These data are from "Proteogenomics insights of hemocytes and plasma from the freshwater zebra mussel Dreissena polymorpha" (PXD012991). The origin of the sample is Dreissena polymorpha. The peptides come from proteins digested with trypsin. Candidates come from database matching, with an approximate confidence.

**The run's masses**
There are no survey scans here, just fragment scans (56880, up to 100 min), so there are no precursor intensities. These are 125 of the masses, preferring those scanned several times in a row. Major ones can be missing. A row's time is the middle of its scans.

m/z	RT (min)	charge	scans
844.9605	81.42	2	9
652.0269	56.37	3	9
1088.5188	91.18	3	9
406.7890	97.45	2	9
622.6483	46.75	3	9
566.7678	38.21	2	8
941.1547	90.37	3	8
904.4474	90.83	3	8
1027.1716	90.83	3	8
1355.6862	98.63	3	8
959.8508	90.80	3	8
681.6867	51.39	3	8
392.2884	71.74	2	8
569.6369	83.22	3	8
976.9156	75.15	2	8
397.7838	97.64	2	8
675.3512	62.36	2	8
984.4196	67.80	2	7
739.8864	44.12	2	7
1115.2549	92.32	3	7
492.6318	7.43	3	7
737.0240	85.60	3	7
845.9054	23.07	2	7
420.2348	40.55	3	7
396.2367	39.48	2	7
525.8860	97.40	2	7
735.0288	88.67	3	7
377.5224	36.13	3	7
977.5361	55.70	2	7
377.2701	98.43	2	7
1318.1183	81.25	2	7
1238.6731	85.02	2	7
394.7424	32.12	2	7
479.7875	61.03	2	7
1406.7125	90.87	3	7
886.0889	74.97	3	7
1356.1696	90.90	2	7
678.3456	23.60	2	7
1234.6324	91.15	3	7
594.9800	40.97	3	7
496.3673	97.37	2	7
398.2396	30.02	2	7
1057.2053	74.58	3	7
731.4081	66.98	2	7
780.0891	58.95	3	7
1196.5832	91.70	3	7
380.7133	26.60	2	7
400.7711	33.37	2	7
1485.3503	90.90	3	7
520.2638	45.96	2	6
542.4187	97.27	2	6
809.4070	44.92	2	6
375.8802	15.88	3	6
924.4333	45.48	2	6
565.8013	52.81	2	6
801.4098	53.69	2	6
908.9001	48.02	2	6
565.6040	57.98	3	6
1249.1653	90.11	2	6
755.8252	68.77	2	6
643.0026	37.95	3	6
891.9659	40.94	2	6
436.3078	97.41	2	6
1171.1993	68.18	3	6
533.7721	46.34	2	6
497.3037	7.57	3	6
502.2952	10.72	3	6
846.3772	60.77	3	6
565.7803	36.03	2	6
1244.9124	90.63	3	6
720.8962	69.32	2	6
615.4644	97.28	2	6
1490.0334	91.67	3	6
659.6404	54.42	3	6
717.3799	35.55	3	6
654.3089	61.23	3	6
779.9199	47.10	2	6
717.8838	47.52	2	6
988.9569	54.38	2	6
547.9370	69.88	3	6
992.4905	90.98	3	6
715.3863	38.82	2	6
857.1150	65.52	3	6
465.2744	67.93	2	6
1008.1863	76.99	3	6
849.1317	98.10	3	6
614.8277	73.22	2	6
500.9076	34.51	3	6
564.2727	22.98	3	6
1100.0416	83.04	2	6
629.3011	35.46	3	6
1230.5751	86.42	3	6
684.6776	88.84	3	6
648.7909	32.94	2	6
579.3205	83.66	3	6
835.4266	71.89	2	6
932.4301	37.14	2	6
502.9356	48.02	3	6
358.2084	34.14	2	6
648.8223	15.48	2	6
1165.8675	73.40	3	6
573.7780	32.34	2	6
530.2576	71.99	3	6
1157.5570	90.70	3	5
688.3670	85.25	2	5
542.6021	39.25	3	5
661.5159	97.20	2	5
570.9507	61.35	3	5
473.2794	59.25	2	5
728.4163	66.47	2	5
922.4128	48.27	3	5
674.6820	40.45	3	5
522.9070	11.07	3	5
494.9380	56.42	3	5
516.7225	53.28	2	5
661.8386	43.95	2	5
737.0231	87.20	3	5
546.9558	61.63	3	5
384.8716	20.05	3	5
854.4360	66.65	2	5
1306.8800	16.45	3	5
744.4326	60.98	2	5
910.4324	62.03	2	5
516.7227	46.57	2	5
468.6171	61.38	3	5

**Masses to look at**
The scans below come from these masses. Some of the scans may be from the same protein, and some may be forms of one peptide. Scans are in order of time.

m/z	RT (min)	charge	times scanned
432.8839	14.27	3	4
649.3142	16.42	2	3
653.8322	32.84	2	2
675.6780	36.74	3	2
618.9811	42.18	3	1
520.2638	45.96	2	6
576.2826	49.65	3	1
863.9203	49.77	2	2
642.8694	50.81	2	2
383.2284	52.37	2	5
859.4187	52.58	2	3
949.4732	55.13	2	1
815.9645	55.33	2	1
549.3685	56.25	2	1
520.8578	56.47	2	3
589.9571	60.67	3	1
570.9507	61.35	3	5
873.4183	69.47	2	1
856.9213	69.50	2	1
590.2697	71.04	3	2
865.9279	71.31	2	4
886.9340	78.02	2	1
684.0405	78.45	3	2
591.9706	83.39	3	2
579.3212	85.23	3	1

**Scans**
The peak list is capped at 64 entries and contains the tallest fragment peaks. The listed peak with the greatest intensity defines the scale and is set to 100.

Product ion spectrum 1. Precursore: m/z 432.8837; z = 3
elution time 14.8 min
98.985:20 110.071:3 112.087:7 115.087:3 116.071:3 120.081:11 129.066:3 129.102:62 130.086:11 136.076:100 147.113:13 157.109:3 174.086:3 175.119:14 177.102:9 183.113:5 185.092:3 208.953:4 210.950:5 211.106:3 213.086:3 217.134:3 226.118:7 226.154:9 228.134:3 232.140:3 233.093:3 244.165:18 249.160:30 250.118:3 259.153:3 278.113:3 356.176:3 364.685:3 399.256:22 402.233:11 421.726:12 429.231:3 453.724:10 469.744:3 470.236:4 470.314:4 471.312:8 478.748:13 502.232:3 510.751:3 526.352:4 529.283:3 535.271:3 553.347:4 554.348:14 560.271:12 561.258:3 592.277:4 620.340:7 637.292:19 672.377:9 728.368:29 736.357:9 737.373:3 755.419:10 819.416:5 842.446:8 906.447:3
Interpretation: LYNSM[+15.9949]NRPGTK
Est. probability: 99%
From: Annexin (DPMN_098065, A0A9D4R6A9)
Annotated peaks: [(147.11, "y1"), (402.23, "y4"), (672.38, "y6"), (819.42, "y7"), (906.45, "y8"), (453.72, "y8^2"), (510.75, "y9^2"), (592.28, "y10^2"), (129.10, "y1-H2O"), (130.09, "y1-NH3"), (116.07, "y2-NH3^2"), (755.42, "y7-CH4SO"), (842.45, "y8-CH4SO"), (421.73, "y8-CH4SO^2"), (478.75, "y9-CH4SO^2"), (502.23, "y9-NH3^2"), (249.16, "a2"), (112.09, "imm R-NH3"), (136.08, "imm Y")]

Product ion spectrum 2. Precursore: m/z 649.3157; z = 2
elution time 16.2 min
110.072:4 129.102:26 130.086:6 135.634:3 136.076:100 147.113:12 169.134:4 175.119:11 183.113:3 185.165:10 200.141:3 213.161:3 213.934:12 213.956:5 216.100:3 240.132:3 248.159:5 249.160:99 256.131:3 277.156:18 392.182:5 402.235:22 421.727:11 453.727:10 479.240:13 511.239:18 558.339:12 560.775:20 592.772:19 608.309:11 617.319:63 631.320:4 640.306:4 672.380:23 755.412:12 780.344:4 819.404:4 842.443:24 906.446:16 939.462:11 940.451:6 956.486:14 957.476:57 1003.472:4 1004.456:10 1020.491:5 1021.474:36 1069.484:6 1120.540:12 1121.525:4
Relative to scan 1, the neutral mass is about 0.99 Da heavier. Shared peaks include that scan's y1, y4, y6, y8 and y8^2. Shifted by that mass, divided by the ion's charge: that scan's y9^2 to 511.24, y10^2 to 592.77.
Interpretation: LYN[+0.9840]SM[+15.9949]NRPGTK
Est. probability: 99%
From: Annexin (DPMN_098065, A0A9D4R6A9)
Annotated peaks: [(147.11, "y1"), (248.16, "y2"), (402.24, "y4"), (558.34, "y5"), (672.38, "y6"), (906.45, "y8"), (453.73, "y8^2"), (1021.47, "y9"), (511.24, "y9^2"), (592.77, "y10^2"), (277.16, "b2"), (392.18, "b3"), (129.10, "y1-H2O"), (130.09, "y1-NH3"), (755.41, "y7-CH4SO"), (842.44, "y8-CH4SO"), (421.73, "y8-CH4SO^2"), (957.48, "y9-CH4SO"), (1003.47, "y9-H2O"), (1004.46, "y9-NH3"), (479.24, "y9-CH4SO^2"), (1120.54, "y10-CH4SO"), (560.78, "y10-CH4SO^2"), (249.16, "a2"), (617.32, "prec-CH4SO^2"), (640.31, "prec-H2O^2"), (256.13, "int PGT"), (136.08, "imm Y")]

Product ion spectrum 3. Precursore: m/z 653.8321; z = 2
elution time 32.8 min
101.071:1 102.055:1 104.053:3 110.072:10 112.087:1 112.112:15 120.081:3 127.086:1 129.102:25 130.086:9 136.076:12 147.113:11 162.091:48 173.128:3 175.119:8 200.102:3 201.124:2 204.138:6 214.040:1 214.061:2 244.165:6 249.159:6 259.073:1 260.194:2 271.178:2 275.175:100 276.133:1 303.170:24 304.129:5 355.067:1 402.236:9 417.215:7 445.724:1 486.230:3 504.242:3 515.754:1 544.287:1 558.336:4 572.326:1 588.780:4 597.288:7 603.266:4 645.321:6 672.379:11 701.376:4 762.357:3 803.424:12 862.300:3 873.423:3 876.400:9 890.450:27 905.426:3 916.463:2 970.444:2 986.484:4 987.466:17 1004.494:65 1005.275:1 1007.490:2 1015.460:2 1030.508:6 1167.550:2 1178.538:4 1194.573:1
Relative to scan 1, this peptide measures about 10.02 Da heavier. Recurring here: scan 1's y1, y4 and y6.
Interpretation: [+26.0157]-LYNSMNRPGTK
Est. probability: 50%
Next best: something unlisted (50%)
From: Annexin (DPMN_098065, A0A9D4R6A9), if the peptide is right
Annotated peaks: [(147.11, "y1"), (402.24, "y4"), (558.34, "y5"), (672.38, "y6"), (803.42, "y7"), (890.45, "y8"), (445.72, "y8^2"), (1004.49, "y9"), (1167.55, "y10"), (303.17, "b2"), (417.22, "b3"), (504.24, "b4"), (905.43, "b7"), (129.10, "y1-H2O"), (130.09, "y1-NH3"), (873.42, "y8-NH3"), (986.48, "y9-H2O"), (987.47, "y9-NH3"), (486.23, "b4-H2O"), (112.11, "a1"), (275.18, "a2"), (645.32, "prec-NH3^2"), (104.05, "imm M"), (112.09, "imm R-NH3"), (136.08, "imm Y")]

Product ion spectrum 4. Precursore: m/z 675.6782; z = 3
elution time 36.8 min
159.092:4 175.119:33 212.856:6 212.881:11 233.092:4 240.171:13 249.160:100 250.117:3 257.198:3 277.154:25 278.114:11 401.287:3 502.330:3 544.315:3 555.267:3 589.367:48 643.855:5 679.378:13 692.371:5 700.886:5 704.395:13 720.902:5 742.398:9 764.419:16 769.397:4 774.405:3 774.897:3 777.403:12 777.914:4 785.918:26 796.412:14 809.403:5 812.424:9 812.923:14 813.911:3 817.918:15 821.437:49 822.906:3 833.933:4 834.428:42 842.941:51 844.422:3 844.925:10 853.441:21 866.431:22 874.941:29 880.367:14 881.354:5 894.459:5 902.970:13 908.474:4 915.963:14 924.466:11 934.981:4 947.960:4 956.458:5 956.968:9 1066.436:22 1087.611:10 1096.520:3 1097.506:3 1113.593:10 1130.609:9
Compared with scan 1, this peptide measures about 728.38 Da heavier. Shifted by that mass, divided by the ion's charge: scan 1's y4 to 1130.61 (y10 here), y8^2 to 817.92 (y14^2 here), y9^2 to 874.94 (y15^2 here), y10^2 to 956.46 (y16^2 here).
Interpretation: LYNSM[+15.9949]NRPGTK[+43.0058]DSTLIR
Est. probability: 80%
Next best: something unlisted (20%)
From: Annexin (DPMN_098065, A0A9D4R6A9), if the peptide is right
Annotated peaks: [(175.12, "y1"), (401.29, "y3"), (502.33, "y4"), (589.37, "y5"), (704.40, "y6"), (1130.61, "y10"), (643.86, "y11^2"), (700.89, "y12^2"), (774.41, "y13^2"), (817.92, "y14^2"), (874.94, "y15^2"), (956.46, "y16^2"), (277.15, "b2"), (1113.59, "y10-NH3"), (692.37, "y12-NH3^2"), (742.40, "y13-CH4SO^2"), (785.92, "y14-CH4SO^2"), (809.40, "y14-NH3^2"), (842.94, "y15-CH4SO^2"), (866.43, "y15-NH3^2"), (924.47, "y16-CH4SO^2"), (947.96, "y16-NH3^2"), (249.16, "a2"), (250.12, "int YN-CO"), (278.11, "int YN"), (956.97, "y16^2 isotope")]

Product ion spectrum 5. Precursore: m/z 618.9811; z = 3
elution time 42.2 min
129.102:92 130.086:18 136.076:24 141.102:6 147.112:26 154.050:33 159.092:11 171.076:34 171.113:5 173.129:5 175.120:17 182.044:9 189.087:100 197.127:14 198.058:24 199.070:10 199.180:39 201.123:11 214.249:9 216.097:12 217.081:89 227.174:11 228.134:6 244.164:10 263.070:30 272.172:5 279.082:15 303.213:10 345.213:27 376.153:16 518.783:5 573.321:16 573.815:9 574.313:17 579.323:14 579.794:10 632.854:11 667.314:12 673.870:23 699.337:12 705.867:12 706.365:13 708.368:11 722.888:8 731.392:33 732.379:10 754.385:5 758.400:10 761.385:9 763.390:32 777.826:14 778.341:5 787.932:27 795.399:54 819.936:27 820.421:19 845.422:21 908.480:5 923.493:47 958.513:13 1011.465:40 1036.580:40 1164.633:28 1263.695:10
Interpretation: SEIDM[+15.9949]VQIKSEFERK
Est. probability: 99%
From: Annexin (DPMN_098065, A0A9D4R6A9)
Annotated peaks: [(147.11, "y1"), (303.21, "y2"), (579.32, "y4"), (708.37, "y5"), (795.40, "y6"), (923.49, "y7"), (1036.58, "y8"), (518.78, "y8^2"), (1164.63, "y9"), (1263.70, "y10"), (705.87, "y11^2"), (763.39, "y12^2"), (819.94, "y13^2"), (217.08, "b2"), (129.10, "y1-H2O"), (130.09, "y1-NH3"), (573.82, "y9-H2O^2"), (574.31, "y9-NH3^2"), (673.87, "y11-CH4SO^2"), (731.39, "y12-CH4SO^2"), (754.39, "y12-H2O^2"), (787.93, "y13-CH4SO^2"), (199.07, "b2-H2O"), (189.09, "a2"), (228.13, "int VQ"), (263.07, "int DM[+15.9949]"), (376.15, "int IDM[+15.9949]"), (706.37, "y11^2 isotope")]

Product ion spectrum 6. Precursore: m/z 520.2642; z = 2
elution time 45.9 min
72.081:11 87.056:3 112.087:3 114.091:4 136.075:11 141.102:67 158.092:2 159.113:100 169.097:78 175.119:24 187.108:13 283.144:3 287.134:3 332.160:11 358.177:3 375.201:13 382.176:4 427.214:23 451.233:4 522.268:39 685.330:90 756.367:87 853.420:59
Interpretation: SVPAYFAER
Est. probability: 99%
From: Annexin (DPMN_098065, A0A9D4R6A9)
Annotated peaks: [(175.12, "y1"), (375.20, "y3"), (522.27, "y4"), (685.33, "y5"), (756.37, "y6"), (853.42, "y7"), (427.21, "y7^2"), (187.11, "b2"), (158.09, "y1-NH3"), (287.13, "y2-NH3"), (169.10, "b2-H2O"), (159.11, "a2"), (332.16, "int PAY"), (382.18, "int AYF"), (72.08, "imm V"), (112.09, "imm R-NH3"), (136.08, "imm Y")]

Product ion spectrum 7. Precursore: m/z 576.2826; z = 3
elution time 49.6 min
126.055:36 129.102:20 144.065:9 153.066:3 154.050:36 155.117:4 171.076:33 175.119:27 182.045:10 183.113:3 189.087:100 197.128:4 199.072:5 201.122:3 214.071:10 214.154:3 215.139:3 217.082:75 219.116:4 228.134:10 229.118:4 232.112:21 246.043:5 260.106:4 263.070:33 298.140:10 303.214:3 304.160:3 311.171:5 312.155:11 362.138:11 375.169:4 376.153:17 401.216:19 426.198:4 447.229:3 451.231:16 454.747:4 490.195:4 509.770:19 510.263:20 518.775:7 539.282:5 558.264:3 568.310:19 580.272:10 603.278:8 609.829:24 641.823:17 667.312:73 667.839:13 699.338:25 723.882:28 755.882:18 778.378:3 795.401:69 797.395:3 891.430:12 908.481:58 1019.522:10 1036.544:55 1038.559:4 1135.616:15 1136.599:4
Compared with scan 5, this peptide measures about 128.10 Da lighter. Shared peaks include scan 5's b2. Shifted by that mass: that scan's y2 to 175.12 (y1 here), y4 to 451.23 (y3 here), y5 to 580.27 (y4 here), y6 to 667.31 (y5 here), y7 to 795.40 (y6 here).
Interpretation: SEIDM[+15.9949]VQIKSEFER
Est. probability: 99%
From: Annexin (DPMN_098065, A0A9D4R6A9)
Annotated peaks: [(175.12, "y1"), (304.16, "y2"), (451.23, "y3"), (580.27, "y4"), (667.31, "y5"), (795.40, "y6"), (908.48, "y7"), (454.75, "y7^2"), (1036.54, "y8"), (518.78, "y8^2"), (1135.62, "y9"), (568.31, "y9^2"), (641.82, "y10^2"), (699.34, "y11^2"), (755.88, "y12^2"), (217.08, "b2"), (778.38, "y6-NH3"), (1019.52, "y8-NH3"), (509.77, "y8-H2O^2"), (510.26, "y8-NH3^2"), (609.83, "y10-CH4SO^2"), (723.88, "y12-CH4SO^2"), (199.07, "b2-H2O"), (312.16, "b3-H2O"), (189.09, "a2"), (201.12, "int ID-CO"), (228.13, "int VQ"), (229.12, "int ID"), (263.07, "int DM[+15.9949]"), (362.14, "int DM[+15.9949]V"), (375.17, "int M[+15.9949]VQ"), (376.15, "int IDM[+15.9949]"), (490.20, "int DM[+15.9949]VQ")]

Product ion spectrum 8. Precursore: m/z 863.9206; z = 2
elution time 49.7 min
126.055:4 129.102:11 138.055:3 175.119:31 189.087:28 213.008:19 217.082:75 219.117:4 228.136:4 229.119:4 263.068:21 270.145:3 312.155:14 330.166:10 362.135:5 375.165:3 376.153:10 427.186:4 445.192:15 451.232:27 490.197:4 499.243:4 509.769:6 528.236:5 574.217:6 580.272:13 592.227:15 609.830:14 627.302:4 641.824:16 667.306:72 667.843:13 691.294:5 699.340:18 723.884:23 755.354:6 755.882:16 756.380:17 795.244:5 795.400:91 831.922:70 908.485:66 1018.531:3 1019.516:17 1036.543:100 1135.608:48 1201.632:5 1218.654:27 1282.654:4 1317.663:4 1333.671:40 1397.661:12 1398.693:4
The same neutral mass as scan 7, in a different charge state and at about the same time. The peaks in common include that scan's y5, y6, y7, y8, y9, y10^2, y11^2 and y12^2.
Interpretation: SEIDM[+15.9949]VQIKSEFER
Est. probability: 99%
From: Annexin (DPMN_098065, A0A9D4R6A9)
Annotated peaks: [(175.12, "y1"), (451.23, "y3"), (580.27, "y4"), (667.31, "y5"), (795.40, "y6"), (908.49, "y7"), (1036.54, "y8"), (1135.61, "y9"), (1282.65, "y10"), (641.82, "y10^2"), (1397.66, "y11"), (699.34, "y11^2"), (755.88, "y12^2"), (217.08, "b2"), (330.17, "b3"), (445.19, "b4"), (592.23, "b5"), (691.29, "b6"), (1018.53, "y8-H2O"), (1019.52, "y8-NH3"), (509.77, "y8-H2O^2"), (1218.65, "y10-CH4SO"), (609.83, "y10-CH4SO^2"), (1333.67, "y11-CH4SO"), (723.88, "y12-CH4SO^2"), (312.16, "b3-H2O"), (427.19, "b4-H2O"), (574.22, "b5-H2O"), (627.30, "b6-CH4SO"), (755.35, "b7-CH4SO"), (189.09, "a2"), (831.92, "prec-CH4SO^2"), (228.14, "int VQ"), (229.12, "int ID"), (263.07, "int DM[+15.9949]"), (362.14, "int DM[+15.9949]V"), (376.15, "int IDM[+15.9949]"), (490.20, "int DM[+15.9949]VQ"), (756.38, "y12^2 isotope")]

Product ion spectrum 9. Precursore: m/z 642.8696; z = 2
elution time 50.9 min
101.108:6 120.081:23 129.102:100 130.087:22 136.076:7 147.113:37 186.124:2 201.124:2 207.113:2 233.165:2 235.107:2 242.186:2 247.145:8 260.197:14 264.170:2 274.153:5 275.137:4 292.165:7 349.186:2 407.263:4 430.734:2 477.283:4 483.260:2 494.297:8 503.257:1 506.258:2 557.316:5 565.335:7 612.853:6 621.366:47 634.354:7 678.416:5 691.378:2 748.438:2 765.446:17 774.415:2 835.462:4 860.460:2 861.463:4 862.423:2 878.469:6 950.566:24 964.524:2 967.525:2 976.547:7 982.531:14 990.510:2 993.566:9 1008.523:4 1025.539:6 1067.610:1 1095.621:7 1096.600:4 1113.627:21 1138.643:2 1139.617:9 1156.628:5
Interpretation: KYGK[+43.0058]SLASFIK
Est. probability: 90%
From: Annexin (DPMN_098065, A0A9D4R6A9)
Annotated peaks: [(147.11, "y1"), (260.20, "y2"), (407.26, "y3"), (494.30, "y4"), (565.34, "y5"), (678.42, "y6"), (765.45, "y7"), (993.57, "y9"), (1156.63, "y10"), (292.17, "b2"), (349.19, "b3"), (878.47, "b8"), (1025.54, "b9"), (129.10, "y1-H2O"), (130.09, "y1-NH3"), (242.19, "y2-H2O"), (976.55, "y9-NH3"), (1139.62, "y10-NH3"), (274.15, "b2-H2O"), (275.14, "b2-NH3"), (503.26, "b4-NH3"), (774.42, "b7-NH3"), (860.46, "b8-H2O"), (430.73, "b8-H2O^2"), (1008.52, "b9-NH3"), (101.11, "a1"), (264.17, "a2"), (634.35, "prec-NH3^2"), (201.12, "int SL"), (207.11, "int SF-CO"), (235.11, "int SF"), (120.08, "imm F"), (136.08, "imm Y")]

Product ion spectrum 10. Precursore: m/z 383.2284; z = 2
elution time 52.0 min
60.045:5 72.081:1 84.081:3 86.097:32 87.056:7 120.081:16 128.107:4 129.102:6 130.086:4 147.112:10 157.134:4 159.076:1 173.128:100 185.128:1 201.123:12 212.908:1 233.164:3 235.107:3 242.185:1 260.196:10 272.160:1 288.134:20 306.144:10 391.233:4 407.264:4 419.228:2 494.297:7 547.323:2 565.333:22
Against scan 9, the neutral mass is about 519.28 Da lighter. Recurring here: that scan's y1, y2, y3, y4 and y5.
Interpretation: SLASFIK
Est. probability: 99%
From: Annexin (DPMN_098065, A0A9D4R6A9)
Annotated peaks: [(147.11, "y1"), (260.20, "y2"), (407.26, "y3"), (494.30, "y4"), (565.33, "y5"), (201.12, "b2"), (272.16, "b3"), (129.10, "y1-H2O"), (130.09, "y1-NH3"), (242.19, "y2-H2O"), (547.32, "y5-H2O"), (60.05, "a1"), (173.13, "a2"), (157.13, "int LA-CO"), (159.08, "int AS"), (185.13, "int LA"), (235.11, "int SF"), (288.13, "int ASF-H2O"), (306.14, "int ASF"), (419.23, "int LASF"), (84.08, "imm K-NH3"), (86.10, "imm L/I"), (120.08, "imm F")]

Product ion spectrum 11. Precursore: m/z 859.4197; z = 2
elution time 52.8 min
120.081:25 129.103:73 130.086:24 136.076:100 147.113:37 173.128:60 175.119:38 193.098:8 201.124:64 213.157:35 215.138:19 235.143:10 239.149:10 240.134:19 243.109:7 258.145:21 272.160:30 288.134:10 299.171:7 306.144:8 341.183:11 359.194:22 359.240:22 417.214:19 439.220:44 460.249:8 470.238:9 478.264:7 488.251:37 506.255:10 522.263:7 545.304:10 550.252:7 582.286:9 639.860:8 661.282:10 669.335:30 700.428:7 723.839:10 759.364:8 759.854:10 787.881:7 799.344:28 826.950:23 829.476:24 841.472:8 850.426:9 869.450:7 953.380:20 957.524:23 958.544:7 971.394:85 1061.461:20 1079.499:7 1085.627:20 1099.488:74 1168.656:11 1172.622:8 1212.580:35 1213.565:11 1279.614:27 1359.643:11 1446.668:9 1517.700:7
Relative to scan 10, this peptide measures about 952.38 Da heavier. Recurring here: that scan's b2, b3 and y1. Moved by the same mass: scan 10's y2 to 1212.58 (y11 here), y3 to 1359.64 (y12 here), y4 to 1446.67 (y13 here), y5 to 1517.70 (y14 here).
Interpretation: SLASFIKGDTSGDYEK
Est. probability: 99%
From: Annexin (DPMN_098065, A0A9D4R6A9)
Annotated peaks: [(147.11, "y1"), (439.22, "y3"), (799.34, "y7"), (971.39, "y9"), (1099.49, "y10"), (550.25, "y10^2"), (1212.58, "y11"), (1359.64, "y12"), (1446.67, "y13"), (723.84, "y13^2"), (1517.70, "y14"), (759.36, "y14^2"), (201.12, "b2"), (272.16, "b3"), (359.19, "b4"), (506.26, "b5"), (460.25, "b9^2"), (1279.61, "b13"), (129.10, "y1-H2O"), (130.09, "y1-NH3"), (258.15, "y2-H2O"), (953.38, "y9-H2O"), (341.18, "b4-H2O"), (488.25, "b5-H2O"), (173.13, "a2"), (478.26, "a5"), (850.43, "prec-H2O^2"), (288.13, "int ASF-H2O"), (306.14, "int ASF"), (120.08, "imm F"), (136.08, "imm Y")]

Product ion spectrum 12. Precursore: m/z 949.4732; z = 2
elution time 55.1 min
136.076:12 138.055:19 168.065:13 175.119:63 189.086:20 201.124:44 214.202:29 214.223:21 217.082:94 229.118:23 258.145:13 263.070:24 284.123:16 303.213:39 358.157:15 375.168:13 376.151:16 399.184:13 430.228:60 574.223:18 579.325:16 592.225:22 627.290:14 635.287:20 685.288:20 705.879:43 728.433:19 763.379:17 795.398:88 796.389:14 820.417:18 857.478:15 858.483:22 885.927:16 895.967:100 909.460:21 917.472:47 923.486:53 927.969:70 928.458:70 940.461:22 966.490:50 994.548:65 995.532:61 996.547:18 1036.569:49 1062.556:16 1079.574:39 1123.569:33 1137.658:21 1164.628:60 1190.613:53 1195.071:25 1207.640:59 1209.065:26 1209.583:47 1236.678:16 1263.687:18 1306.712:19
Relative to scan 5, the neutral mass is about 43.01 Da heavier. Shared peaks include scan 5's b2, y2, y4 and y6. Shifted by that mass: that scan's y7 to 966.49, y8 to 1079.57, y9 to 1207.64, y10 to 1306.71.
Interpretation: SEIDM[+15.9949]VQIK[+43.0058]SEFERK
Est. probability: 90%
From: Annexin (DPMN_098065, A0A9D4R6A9)
Annotated peaks: [(303.21, "y2"), (579.33, "y4"), (795.40, "y6"), (966.49, "y7"), (1079.57, "y8"), (1207.64, "y9"), (1306.71, "y10"), (217.08, "b2"), (592.23, "b5"), (1062.56, "y8-NH3"), (1190.61, "y9-NH3"), (574.22, "b5-H2O"), (189.09, "a2"), (917.47, "prec-CH4SO^2"), (940.46, "prec-H2O^2"), (358.16, "int EID"), (375.17, "int M[+15.9949]VQ"), (376.15, "int IDM[+15.9949]")]

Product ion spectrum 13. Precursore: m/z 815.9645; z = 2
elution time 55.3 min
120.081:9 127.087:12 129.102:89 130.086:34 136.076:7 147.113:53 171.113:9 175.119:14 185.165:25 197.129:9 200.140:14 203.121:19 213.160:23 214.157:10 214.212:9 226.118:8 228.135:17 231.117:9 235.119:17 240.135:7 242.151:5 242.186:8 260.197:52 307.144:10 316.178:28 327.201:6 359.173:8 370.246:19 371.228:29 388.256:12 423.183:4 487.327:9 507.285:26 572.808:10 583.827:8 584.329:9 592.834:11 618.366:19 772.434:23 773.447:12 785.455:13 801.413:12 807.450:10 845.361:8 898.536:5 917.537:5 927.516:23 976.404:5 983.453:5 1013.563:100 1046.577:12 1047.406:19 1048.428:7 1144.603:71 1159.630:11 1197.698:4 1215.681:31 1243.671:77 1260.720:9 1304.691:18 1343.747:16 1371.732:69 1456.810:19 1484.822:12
Interpretation: VIVTRSEIDMVQIK
Est. probability: 99%
From: Annexin (DPMN_098065, A0A9D4R6A9)
Annotated peaks: [(147.11, "y1"), (260.20, "y2"), (388.26, "y3"), (487.33, "y4"), (618.37, "y5"), (213.16, "b2"), (785.46, "b7"), (898.54, "b8"), (1013.56, "b9"), (507.29, "b9^2"), (1144.60, "b10"), (572.81, "b10^2"), (1243.67, "b11"), (1371.73, "b12"), (1484.82, "b13"), (129.10, "y1-H2O"), (130.09, "y1-NH3"), (242.19, "y2-H2O"), (370.25, "y3-H2O"), (371.23, "y3-NH3"), (185.17, "a2"), (1215.68, "a11"), (807.45, "prec-NH3^2"), (200.14, "int VQ-CO"), (203.12, "int MV-CO"), (214.16, "int QI-CO"), (228.14, "int VQ"), (231.12, "int MV"), (242.15, "int QI"), (359.17, "int MVQ")]

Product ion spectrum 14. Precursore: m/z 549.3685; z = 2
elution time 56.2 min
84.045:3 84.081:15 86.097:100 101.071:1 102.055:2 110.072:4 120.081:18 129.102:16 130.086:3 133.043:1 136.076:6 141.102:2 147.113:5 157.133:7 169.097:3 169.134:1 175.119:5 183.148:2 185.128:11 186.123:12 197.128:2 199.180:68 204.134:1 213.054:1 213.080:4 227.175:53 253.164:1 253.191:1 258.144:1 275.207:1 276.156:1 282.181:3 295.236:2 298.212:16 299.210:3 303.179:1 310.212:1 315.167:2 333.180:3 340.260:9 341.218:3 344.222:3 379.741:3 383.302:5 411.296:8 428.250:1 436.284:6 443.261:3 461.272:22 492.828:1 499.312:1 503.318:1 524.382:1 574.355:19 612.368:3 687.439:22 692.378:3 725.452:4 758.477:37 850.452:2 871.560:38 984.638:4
Interpretation: LLLALIK[+57.0215]EK
Est. probability: 70%
Next best: something unlisted (30%)
From: Annexin (DPMN_098065, A0A9D4R6A9), if the peptide is right
Annotated peaks: [(147.11, "y1"), (276.16, "y2"), (461.27, "y3"), (574.36, "y4"), (687.44, "y5"), (344.22, "y5^2"), (758.48, "y6"), (379.74, "y6^2"), (871.56, "y7"), (436.28, "y7^2"), (984.64, "y8"), (492.83, "y8^2"), (227.18, "b2"), (340.26, "b3"), (411.30, "b4"), (524.38, "b5"), (129.10, "y1-H2O"), (130.09, "y1-NH3"), (258.14, "y2-H2O"), (443.26, "y3-H2O"), (199.18, "a2"), (383.30, "a4"), (157.13, "int LA-CO"), (185.13, "int LA"), (298.21, "int LLA"), (299.21, "int IK[+57.0215]"), (315.17, "int K[+57.0215]E"), (428.25, "int IK[+57.0215]E"), (84.05, "imm E-H2O"), (84.08, "imm K-NH3"), (86.10, "imm L/I"), (102.06, "imm E")]

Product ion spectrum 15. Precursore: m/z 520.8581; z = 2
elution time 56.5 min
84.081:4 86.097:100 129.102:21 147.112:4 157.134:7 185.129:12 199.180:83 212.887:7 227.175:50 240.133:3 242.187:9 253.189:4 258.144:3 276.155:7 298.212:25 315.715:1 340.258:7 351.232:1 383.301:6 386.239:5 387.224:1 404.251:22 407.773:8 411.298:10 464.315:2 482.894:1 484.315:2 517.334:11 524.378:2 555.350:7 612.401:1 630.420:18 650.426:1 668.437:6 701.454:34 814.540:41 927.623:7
Interpretation: LLLALIKEK
Est. probability: 99%
From: Annexin (DPMN_098065, A0A9D4R6A9)
Annotated peaks: [(147.11, "y1"), (276.16, "y2"), (404.25, "y3"), (517.33, "y4"), (630.42, "y5"), (315.72, "y5^2"), (701.45, "y6"), (351.23, "y6^2"), (814.54, "y7"), (407.77, "y7^2"), (927.62, "y8"), (464.32, "y8^2"), (227.18, "b2"), (340.26, "b3"), (411.30, "b4"), (524.38, "b5"), (129.10, "y1-H2O"), (258.14, "y2-H2O"), (386.24, "y3-H2O"), (387.22, "y3-NH3"), (612.40, "y5-H2O"), (199.18, "a2"), (383.30, "a4"), (157.13, "int LA-CO"), (185.13, "int LA"), (242.19, "int IK"), (298.21, "int LLA"), (484.32, "int LIKE"), (84.08, "imm K-NH3"), (86.10, "imm L/I")]

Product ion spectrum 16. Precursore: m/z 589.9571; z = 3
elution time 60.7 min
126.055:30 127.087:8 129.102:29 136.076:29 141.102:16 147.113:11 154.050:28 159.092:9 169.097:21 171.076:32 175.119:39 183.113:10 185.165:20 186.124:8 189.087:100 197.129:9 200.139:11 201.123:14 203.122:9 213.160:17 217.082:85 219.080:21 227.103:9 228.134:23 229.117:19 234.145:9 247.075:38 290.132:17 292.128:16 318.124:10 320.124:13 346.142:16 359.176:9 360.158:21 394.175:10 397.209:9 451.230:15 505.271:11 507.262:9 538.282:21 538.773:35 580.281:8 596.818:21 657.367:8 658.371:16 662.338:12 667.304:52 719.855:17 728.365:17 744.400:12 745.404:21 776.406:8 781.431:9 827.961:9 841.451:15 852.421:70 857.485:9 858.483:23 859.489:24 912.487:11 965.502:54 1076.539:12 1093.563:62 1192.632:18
Relative to scan 8, this peptide measures about 41.02 Da heavier. The peaks in common include scan 8's b2, y1, y3 and y5. Moved by the same mass, divided by the ion's charge: that scan's y10^2 to 662.34, y11^2 to 719.86.
Interpretation: SEIDMVQIK[+57.0215]SEFER
Est. probability: 90%
From: Annexin (DPMN_098065, A0A9D4R6A9)
Annotated peaks: [(175.12, "y1"), (451.23, "y3"), (667.30, "y5"), (852.42, "y6"), (965.50, "y7"), (1093.56, "y8"), (1192.63, "y9"), (596.82, "y9^2"), (662.34, "y10^2"), (719.86, "y11^2"), (217.08, "b2"), (1076.54, "y8-NH3"), (538.28, "y8-H2O^2"), (538.77, "y8-NH3^2"), (189.09, "a2"), (200.14, "int VQ-CO"), (201.12, "int ID-CO"), (219.08, "int DM-CO"), (228.13, "int VQ"), (229.12, "int ID"), (247.08, "int DM"), (346.14, "int DMV"), (359.18, "int MVQ"), (360.16, "int IDM")]

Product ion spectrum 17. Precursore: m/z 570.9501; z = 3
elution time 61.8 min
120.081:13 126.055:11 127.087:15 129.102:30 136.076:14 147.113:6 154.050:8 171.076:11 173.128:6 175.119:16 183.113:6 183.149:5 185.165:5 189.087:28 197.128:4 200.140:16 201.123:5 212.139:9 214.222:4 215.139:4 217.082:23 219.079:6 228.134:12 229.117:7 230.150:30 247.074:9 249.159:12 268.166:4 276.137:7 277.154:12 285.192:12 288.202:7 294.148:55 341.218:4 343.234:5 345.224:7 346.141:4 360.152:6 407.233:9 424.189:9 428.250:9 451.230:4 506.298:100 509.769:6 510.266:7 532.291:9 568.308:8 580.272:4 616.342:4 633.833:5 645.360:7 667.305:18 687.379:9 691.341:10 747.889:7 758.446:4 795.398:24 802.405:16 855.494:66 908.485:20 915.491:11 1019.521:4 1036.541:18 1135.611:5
Against scan 16, the neutral mass is about 57.02 Da lighter. The peaks in common include that scan's b2, y1, y3 and y5. Shifted by that mass, divided by the ion's charge: scan 16's y6 to 795.40, y7 to 908.49, y8 to 1036.54, y9 to 1135.61, y9^2 to 568.31.
Interpretation: SEIDMVQIKSEFER
Est. probability: 99%
From: Annexin (DPMN_098065, A0A9D4R6A9)
Annotated peaks: [(175.12, "y1"), (451.23, "y3"), (580.27, "y4"), (667.31, "y5"), (795.40, "y6"), (908.49, "y7"), (1036.54, "y8"), (1135.61, "y9"), (568.31, "y9^2"), (633.83, "y10^2"), (691.34, "y11^2"), (747.89, "y12^2"), (217.08, "b2"), (1019.52, "y8-NH3"), (509.77, "y8-H2O^2"), (510.27, "y8-NH3^2"), (189.09, "a2"), (346.14, "int DMV"), (120.08, "imm F")]
Probably co-isolated: NLIDAGVDGLR, charge 2, m/z 571.81; its peaks: b2 228.13, y2 288.20, b3 341.22, y3 345.22, y6 616.34, y7 687.38, y8 802.41, y9 915.49

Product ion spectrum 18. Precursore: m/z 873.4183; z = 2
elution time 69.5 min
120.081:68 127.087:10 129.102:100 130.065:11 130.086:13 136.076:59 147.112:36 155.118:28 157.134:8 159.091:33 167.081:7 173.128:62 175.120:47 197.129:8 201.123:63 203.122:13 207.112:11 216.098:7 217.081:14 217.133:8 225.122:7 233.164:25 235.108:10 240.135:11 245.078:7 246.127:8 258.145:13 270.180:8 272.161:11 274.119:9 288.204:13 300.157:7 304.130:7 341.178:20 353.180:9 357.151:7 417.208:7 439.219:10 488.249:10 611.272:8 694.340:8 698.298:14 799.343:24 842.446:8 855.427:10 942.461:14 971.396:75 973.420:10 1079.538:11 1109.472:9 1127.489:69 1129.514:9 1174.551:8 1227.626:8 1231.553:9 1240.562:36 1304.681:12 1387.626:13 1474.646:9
Relative to scan 11, this peptide measures about 28.00 Da heavier. Recurring here: that scan's b2, b3, y1, y3, y7 and y9. Moved by the same mass: that scan's y10 to 1127.49, y11 to 1240.56, y12 to 1387.63, y13 to 1474.65.
Interpretation: SLASFIK[+27.9949]GDTSGDYEK
Est. probability: 90%
From: Annexin (DPMN_098065, A0A9D4R6A9)
Annotated peaks: [(147.11, "y1"), (439.22, "y3"), (611.27, "y5"), (698.30, "y6"), (799.34, "y7"), (971.40, "y9"), (1127.49, "y10"), (1240.56, "y11"), (1387.63, "y12"), (1474.65, "y13"), (201.12, "b2"), (272.16, "b3"), (129.10, "y1-H2O"), (130.09, "y1-NH3"), (258.15, "y2-H2O"), (1109.47, "y10-H2O"), (341.18, "b4-H2O"), (488.25, "b5-H2O"), (1174.55, "b12-H2O"), (173.13, "a2"), (207.11, "int SF-CO"), (217.08, "int DT"), (235.11, "int SF"), (270.18, "int IK[+27.9949]"), (120.08, "imm F"), (136.08, "imm Y")]

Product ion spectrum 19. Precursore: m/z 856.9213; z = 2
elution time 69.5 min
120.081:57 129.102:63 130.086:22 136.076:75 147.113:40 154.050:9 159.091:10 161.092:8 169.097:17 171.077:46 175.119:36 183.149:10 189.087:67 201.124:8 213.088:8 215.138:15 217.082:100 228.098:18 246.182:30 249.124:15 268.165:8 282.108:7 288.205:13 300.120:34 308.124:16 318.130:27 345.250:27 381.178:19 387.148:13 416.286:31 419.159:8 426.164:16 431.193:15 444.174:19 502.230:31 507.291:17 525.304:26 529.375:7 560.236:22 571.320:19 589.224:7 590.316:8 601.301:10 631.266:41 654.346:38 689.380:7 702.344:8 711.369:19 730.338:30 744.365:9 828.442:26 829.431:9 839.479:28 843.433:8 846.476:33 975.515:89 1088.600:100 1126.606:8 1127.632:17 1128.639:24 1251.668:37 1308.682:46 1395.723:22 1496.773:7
Interpretation: SETSGYLED[-18.0106]GYLAVVK
Est. probability: 85%
Next best: something unlisted (15%)
From: Annexin (DPMN_098065, A0A9D4R6A9)
Annotated peaks: [(147.11, "y1"), (246.18, "y2"), (345.25, "y3"), (416.29, "y4"), (529.38, "y5"), (846.48, "y8"), (975.52, "y9"), (1088.60, "y10"), (1251.67, "y11"), (1308.68, "y12"), (1395.72, "y13"), (1496.77, "y14"), (217.08, "b2"), (318.13, "b3"), (129.10, "y1-H2O"), (130.09, "y1-NH3"), (300.12, "b3-H2O"), (387.15, "b4-H2O"), (444.17, "b5-H2O"), (189.09, "a2"), (308.12, "int SGY"), (431.19, "int D[-18.0106]GYL"), (136.08, "imm Y")]

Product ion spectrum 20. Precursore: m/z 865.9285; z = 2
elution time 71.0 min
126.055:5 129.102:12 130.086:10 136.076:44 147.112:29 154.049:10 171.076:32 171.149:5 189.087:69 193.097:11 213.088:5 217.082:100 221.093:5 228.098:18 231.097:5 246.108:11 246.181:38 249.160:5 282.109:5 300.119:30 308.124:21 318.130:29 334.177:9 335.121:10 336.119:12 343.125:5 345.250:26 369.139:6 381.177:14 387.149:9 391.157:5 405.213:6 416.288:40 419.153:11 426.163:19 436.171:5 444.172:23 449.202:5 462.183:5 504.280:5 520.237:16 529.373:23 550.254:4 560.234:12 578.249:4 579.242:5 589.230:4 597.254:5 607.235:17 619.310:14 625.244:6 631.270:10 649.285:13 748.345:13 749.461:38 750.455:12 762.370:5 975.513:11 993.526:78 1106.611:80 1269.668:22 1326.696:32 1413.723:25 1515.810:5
Against scan 19, the neutral mass is about 18.01 Da heavier. The peaks in common include that scan's b2, b3, y1, y2, y3, y4 and y5. Shifted by that mass: that scan's y9 to 993.53, y10 to 1106.61, y11 to 1269.67, y12 to 1326.70, y13 to 1413.72.
Interpretation: SETSGYLEDGYLAVVK
Est. probability: 99%
From: Annexin (DPMN_098065, A0A9D4R6A9)
Annotated peaks: [(147.11, "y1"), (246.18, "y2"), (345.25, "y3"), (416.29, "y4"), (529.37, "y5"), (749.46, "y7"), (993.53, "y9"), (1106.61, "y10"), (1269.67, "y11"), (1326.70, "y12"), (1413.72, "y13"), (217.08, "b2"), (318.13, "b3"), (462.18, "b5"), (625.24, "b6"), (129.10, "y1-H2O"), (130.09, "y1-NH3"), (975.51, "y9-H2O"), (300.12, "b3-H2O"), (387.15, "b4-H2O"), (444.17, "b5-H2O"), (607.24, "b6-H2O"), (189.09, "a2"), (597.25, "a6"), (193.10, "int GY-CO"), (213.09, "int ET-H2O"), (221.09, "int GY"), (228.10, "int TSG-H2O"), (231.10, "int ET"), (246.11, "int TSG"), (308.12, "int SGY"), (334.18, "int GYL"), (336.12, "int DGY"), (405.21, "int GYLA"), (449.20, "int DGYL"), (136.08, "imm Y")]

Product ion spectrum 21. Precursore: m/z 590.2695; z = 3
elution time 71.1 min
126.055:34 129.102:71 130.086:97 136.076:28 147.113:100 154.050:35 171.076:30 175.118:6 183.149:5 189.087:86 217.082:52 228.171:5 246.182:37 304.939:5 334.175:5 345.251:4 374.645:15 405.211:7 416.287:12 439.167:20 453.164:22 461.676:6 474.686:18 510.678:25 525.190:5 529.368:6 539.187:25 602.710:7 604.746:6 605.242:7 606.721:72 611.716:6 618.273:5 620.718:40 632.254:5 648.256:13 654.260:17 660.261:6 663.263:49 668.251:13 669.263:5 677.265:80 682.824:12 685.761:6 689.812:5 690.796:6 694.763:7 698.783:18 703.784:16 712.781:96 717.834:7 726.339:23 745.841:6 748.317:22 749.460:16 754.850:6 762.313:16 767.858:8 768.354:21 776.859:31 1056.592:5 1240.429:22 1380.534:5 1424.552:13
Relative to scan 20, the neutral mass is about 37.94 Da heavier. Recurring here: that scan's b2, y1, y2, y3, y4, y5 and y7.
Interpretation: SETSGYLEDGYLAVVK, carrying a calcium ion in place of two protons (+37.947 Da) at an undetermined site
Est. probability: 90%
From: Annexin (DPMN_098065, A0A9D4R6A9)
Annotated peaks: [(147.11, "y1"), (246.18, "y2"), (345.25, "y3"), (416.29, "y4"), (529.37, "y5"), (749.46, "y7"), (682.82, "y12^2"), (726.34, "y13^2"), (776.86, "y14^2"), (217.08, "b2"), (1240.43, "b11"), (1424.55, "b13"), (129.10, "y1-H2O"), (130.09, "y1-NH3"), (228.17, "y2-H2O"), (767.86, "y14-H2O^2"), (768.35, "y14-NH3^2"), (189.09, "a2"), (334.18, "int GYL"), (405.21, "int GYLA"), (136.08, "imm Y")]

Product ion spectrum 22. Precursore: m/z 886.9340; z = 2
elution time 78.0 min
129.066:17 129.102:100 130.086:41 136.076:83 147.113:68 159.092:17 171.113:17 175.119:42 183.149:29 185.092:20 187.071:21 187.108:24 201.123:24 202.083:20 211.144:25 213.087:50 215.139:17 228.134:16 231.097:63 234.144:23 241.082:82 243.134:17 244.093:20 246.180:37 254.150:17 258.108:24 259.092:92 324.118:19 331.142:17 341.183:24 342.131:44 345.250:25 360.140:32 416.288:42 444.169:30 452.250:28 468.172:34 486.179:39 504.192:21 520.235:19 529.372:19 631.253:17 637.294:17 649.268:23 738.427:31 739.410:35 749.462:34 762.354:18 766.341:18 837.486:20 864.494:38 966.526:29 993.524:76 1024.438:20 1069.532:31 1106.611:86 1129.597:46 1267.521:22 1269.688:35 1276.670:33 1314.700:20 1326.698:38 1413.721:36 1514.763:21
Relative to scan 20, this peptide measures about 42.01 Da heavier. Recurring here: that scan's y4, y5, y7, y9, y10, y11, y12 and y13. Shifted by that mass: that scan's b2 to 259.09, b3 to 360.14, b5 to 504.19.
Interpretation: [+42.0106]-SETSGYLEDGYLAVVK
Est. probability: 85%
Next best: something unlisted (15%)
From: Annexin (DPMN_098065, A0A9D4R6A9)
Annotated peaks: [(147.11, "y1"), (246.18, "y2"), (345.25, "y3"), (416.29, "y4"), (529.37, "y5"), (749.46, "y7"), (864.49, "y8"), (993.52, "y9"), (1106.61, "y10"), (1269.69, "y11"), (1326.70, "y12"), (1413.72, "y13"), (1514.76, "y14"), (259.09, "b2"), (360.14, "b3"), (504.19, "b5"), (129.10, "y1-H2O"), (130.09, "y1-NH3"), (241.08, "b2-H2O"), (342.13, "b3-H2O"), (486.18, "b5-H2O"), (231.10, "a2"), (171.11, "int AV"), (215.14, "int LE-CO"), (243.13, "int LE"), (136.08, "imm Y")]

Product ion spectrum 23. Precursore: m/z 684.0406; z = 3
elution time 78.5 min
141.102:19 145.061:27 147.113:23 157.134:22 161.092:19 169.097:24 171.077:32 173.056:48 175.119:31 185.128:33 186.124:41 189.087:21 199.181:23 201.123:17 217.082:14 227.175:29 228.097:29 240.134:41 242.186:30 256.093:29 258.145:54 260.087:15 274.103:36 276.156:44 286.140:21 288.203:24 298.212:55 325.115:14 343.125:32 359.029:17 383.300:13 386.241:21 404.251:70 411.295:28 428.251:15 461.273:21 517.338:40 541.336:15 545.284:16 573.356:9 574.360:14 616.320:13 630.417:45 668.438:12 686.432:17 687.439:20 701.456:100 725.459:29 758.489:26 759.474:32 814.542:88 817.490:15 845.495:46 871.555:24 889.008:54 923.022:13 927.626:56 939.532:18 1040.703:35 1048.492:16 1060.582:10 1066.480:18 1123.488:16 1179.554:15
Against scan 15, the neutral mass is about 1009.40 Da heavier. The peaks in common include that scan's y1, y2, y3, y4, y5, y6, y7 and y8.
Interpretation: GDTSGDYEK[+57.0215]LLLALIKEK
Est. probability: 65%
Next best: GDTSGDYE[+57.0215]KLLLALIKEK (5%); something unlisted (30%)
The fragments leave the site open.
From: Annexin (DPMN_098065, A0A9D4R6A9), if the peptide is right
Annotated peaks (best match): [(147.11, "y1"), (276.16, "y2"), (404.25, "y3"), (517.34, "y4"), (630.42, "y5"), (701.46, "y6"), (814.54, "y7"), (927.63, "y8"), (1040.70, "y9"), (759.47, "y12^2"), (845.50, "y14^2"), (889.01, "y15^2"), (939.53, "y16^2"), (173.06, "b2"), (274.10, "b3"), (1123.49, "b10"), (258.15, "y2-H2O"), (386.24, "y3-H2O"), (256.09, "b3-H2O"), (343.13, "b4-H2O"), (145.06, "a2"), (157.13, "int LA-CO"), (161.09, "int TS-CO"), (171.08, "int TS-H2O"), (185.13, "int LA"), (189.09, "int TS"), (199.18, "int LL-CO"), (217.08, "int DT"), (227.18, "int LL"), (242.19, "int IK"), (260.09, "int SGD"), (298.21, "int LLA"), (411.30, "int LLLA"), (428.25, "int EK[+57.0215]L"), (541.34, "int EK[+57.0215]LL")]

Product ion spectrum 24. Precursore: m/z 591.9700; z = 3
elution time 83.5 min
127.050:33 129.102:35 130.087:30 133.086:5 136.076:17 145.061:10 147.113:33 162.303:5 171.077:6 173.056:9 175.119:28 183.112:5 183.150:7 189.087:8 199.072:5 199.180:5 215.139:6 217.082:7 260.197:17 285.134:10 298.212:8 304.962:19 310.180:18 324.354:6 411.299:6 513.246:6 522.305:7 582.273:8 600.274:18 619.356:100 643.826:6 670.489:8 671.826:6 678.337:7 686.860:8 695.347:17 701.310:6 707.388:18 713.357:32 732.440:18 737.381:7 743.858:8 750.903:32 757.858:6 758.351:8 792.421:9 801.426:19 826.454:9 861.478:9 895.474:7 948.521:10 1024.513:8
Interpretation: GDTSGDYEKLLLALIK with a calcium ion in place of two protons (+37.947 Da) (unlocalised)
Est. probability: 40%
Next best: something unlisted (60%)
From: Annexin (DPMN_098065, A0A9D4R6A9), if the peptide is right
Annotated peaks: [(147.11, "y1"), (260.20, "y2"), (670.49, "y6"), (707.39, "y12^2"), (750.90, "y13^2"), (801.43, "y14^2"), (173.06, "b2"), (701.31, "b13^2"), (757.86, "b14^2"), (129.10, "y1-H2O"), (130.09, "y1-NH3"), (792.42, "y14-H2O^2"), (145.06, "a2"), (298.21, "int LLA"), (411.30, "int LLLA"), (136.08, "imm Y")]

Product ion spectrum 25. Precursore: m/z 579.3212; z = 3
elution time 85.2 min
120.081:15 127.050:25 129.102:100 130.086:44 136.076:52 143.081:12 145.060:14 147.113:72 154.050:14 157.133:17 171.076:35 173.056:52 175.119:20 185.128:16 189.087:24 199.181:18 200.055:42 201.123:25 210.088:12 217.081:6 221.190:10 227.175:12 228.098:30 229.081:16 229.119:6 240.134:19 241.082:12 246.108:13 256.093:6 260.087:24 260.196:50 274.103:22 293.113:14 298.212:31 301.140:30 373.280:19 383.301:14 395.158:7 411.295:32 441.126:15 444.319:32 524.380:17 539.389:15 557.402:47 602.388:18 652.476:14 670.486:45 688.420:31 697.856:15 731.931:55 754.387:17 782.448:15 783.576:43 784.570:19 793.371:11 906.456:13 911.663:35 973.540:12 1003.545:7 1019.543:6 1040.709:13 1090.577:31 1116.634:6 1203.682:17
Interpretation: GDTSGDYEKLLLALIK
Est. probability: 99%
From: Annexin (DPMN_098065, A0A9D4R6A9)
Annotated peaks: [(147.11, "y1"), (260.20, "y2"), (373.28, "y3"), (444.32, "y4"), (557.40, "y5"), (670.49, "y6"), (783.58, "y7"), (911.66, "y8"), (1040.71, "y9"), (602.39, "y10^2"), (688.42, "y12^2"), (731.93, "y13^2"), (782.45, "y14^2"), (173.06, "b2"), (274.10, "b3"), (129.10, "y1-H2O"), (130.09, "y1-NH3"), (256.09, "b3-H2O"), (145.06, "a2"), (246.11, "a3"), (157.13, "int LA-CO"), (171.08, "int TS-H2O"), (185.13, "int LA"), (189.09, "int TS"), (199.18, "int LL-CO"), (217.08, "int DT"), (227.18, "int LL"), (260.09, "int SGD"), (293.11, "int YE"), (298.21, "int LLA"), (411.30, "int LLLA"), (136.08, "imm Y")]

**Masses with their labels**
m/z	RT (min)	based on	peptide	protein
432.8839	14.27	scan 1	LYNSM[+15.9949]NRPGTK	Annexin (A0A9D4R6A9)
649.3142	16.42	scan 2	LYN[+0.9840]SM[+15.9949]NRPGTK	Annexin (A0A9D4R6A9)
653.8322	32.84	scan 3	[+26.0157]-LYNSMNRPGTK (uncertain)	Annexin (A0A9D4R6A9), if the peptide is right
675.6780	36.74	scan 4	LYNSM[+15.9949]NRPGTK[+43.0058]DSTLIR (uncertain)	Annexin (A0A9D4R6A9), if the peptide is right
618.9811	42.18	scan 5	SEIDM[+15.9949]VQIKSEFERK	Annexin (A0A9D4R6A9)
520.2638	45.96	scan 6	SVPAYFAER	Annexin (A0A9D4R6A9)
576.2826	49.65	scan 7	SEIDM[+15.9949]VQIKSEFER	Annexin (A0A9D4R6A9)
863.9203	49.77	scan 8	SEIDM[+15.9949]VQIKSEFER	Annexin (A0A9D4R6A9)
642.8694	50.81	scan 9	KYGK[+43.0058]SLASFIK	Annexin (A0A9D4R6A9)
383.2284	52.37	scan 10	SLASFIK	Annexin (A0A9D4R6A9)
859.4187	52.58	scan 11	SLASFIKGDTSGDYEK	Annexin (A0A9D4R6A9)
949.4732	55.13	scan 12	SEIDM[+15.9949]VQIK[+43.0058]SEFERK	Annexin (A0A9D4R6A9)
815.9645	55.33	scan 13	VIVTRSEIDMVQIK	Annexin (A0A9D4R6A9)
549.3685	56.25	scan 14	LLLALIK[+57.0215]EK (uncertain)	Annexin (A0A9D4R6A9), if the peptide is right
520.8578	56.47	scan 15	LLLALIKEK	Annexin (A0A9D4R6A9)
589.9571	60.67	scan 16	SEIDMVQIK[+57.0215]SEFER	Annexin (A0A9D4R6A9)
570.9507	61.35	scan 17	SEIDMVQIKSEFER	Annexin (A0A9D4R6A9)
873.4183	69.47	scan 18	SLASFIK[+27.9949]GDTSGDYEK	Annexin (A0A9D4R6A9)
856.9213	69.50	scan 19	SETSGYLED[-18.0106]GYLAVVK	Annexin (A0A9D4R6A9)
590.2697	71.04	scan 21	SETSGYLEDGYLAVVK, carrying a calcium ion in place of two protons (+37.947 Da) at an undetermined site	Annexin (A0A9D4R6A9)
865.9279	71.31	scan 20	SETSGYLEDGYLAVVK	Annexin (A0A9D4R6A9)
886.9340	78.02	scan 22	[+42.0106]-SETSGYLEDGYLAVVK	Annexin (A0A9D4R6A9)
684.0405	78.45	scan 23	GDTSGDYEK[+57.0215]LLLALIKEK (uncertain)	Annexin (A0A9D4R6A9), if the peptide is right
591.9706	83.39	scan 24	GDTSGDYEKLLLALIK with a calcium ion in place of two protons (+37.947 Da); the site is not settled (only a guess)	Annexin (A0A9D4R6A9), if the peptide is right
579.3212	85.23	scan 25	GDTSGDYEKLLLALIK	Annexin (A0A9D4R6A9)

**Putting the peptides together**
- Scans 1, 2, 5, 6, 7, 8, 9, 10, 11, 12, 13, 15, 16, 17, 18, 19, 20, 21, 22 and 25: 11 peptides of Annexin (DPMN_098065, A0A9D4R6A9). These scans cover residues 236-251, 255-274 and 281-328 of its 328 residues. Scans 3, 4, 14, 23 and 24 may belong here too.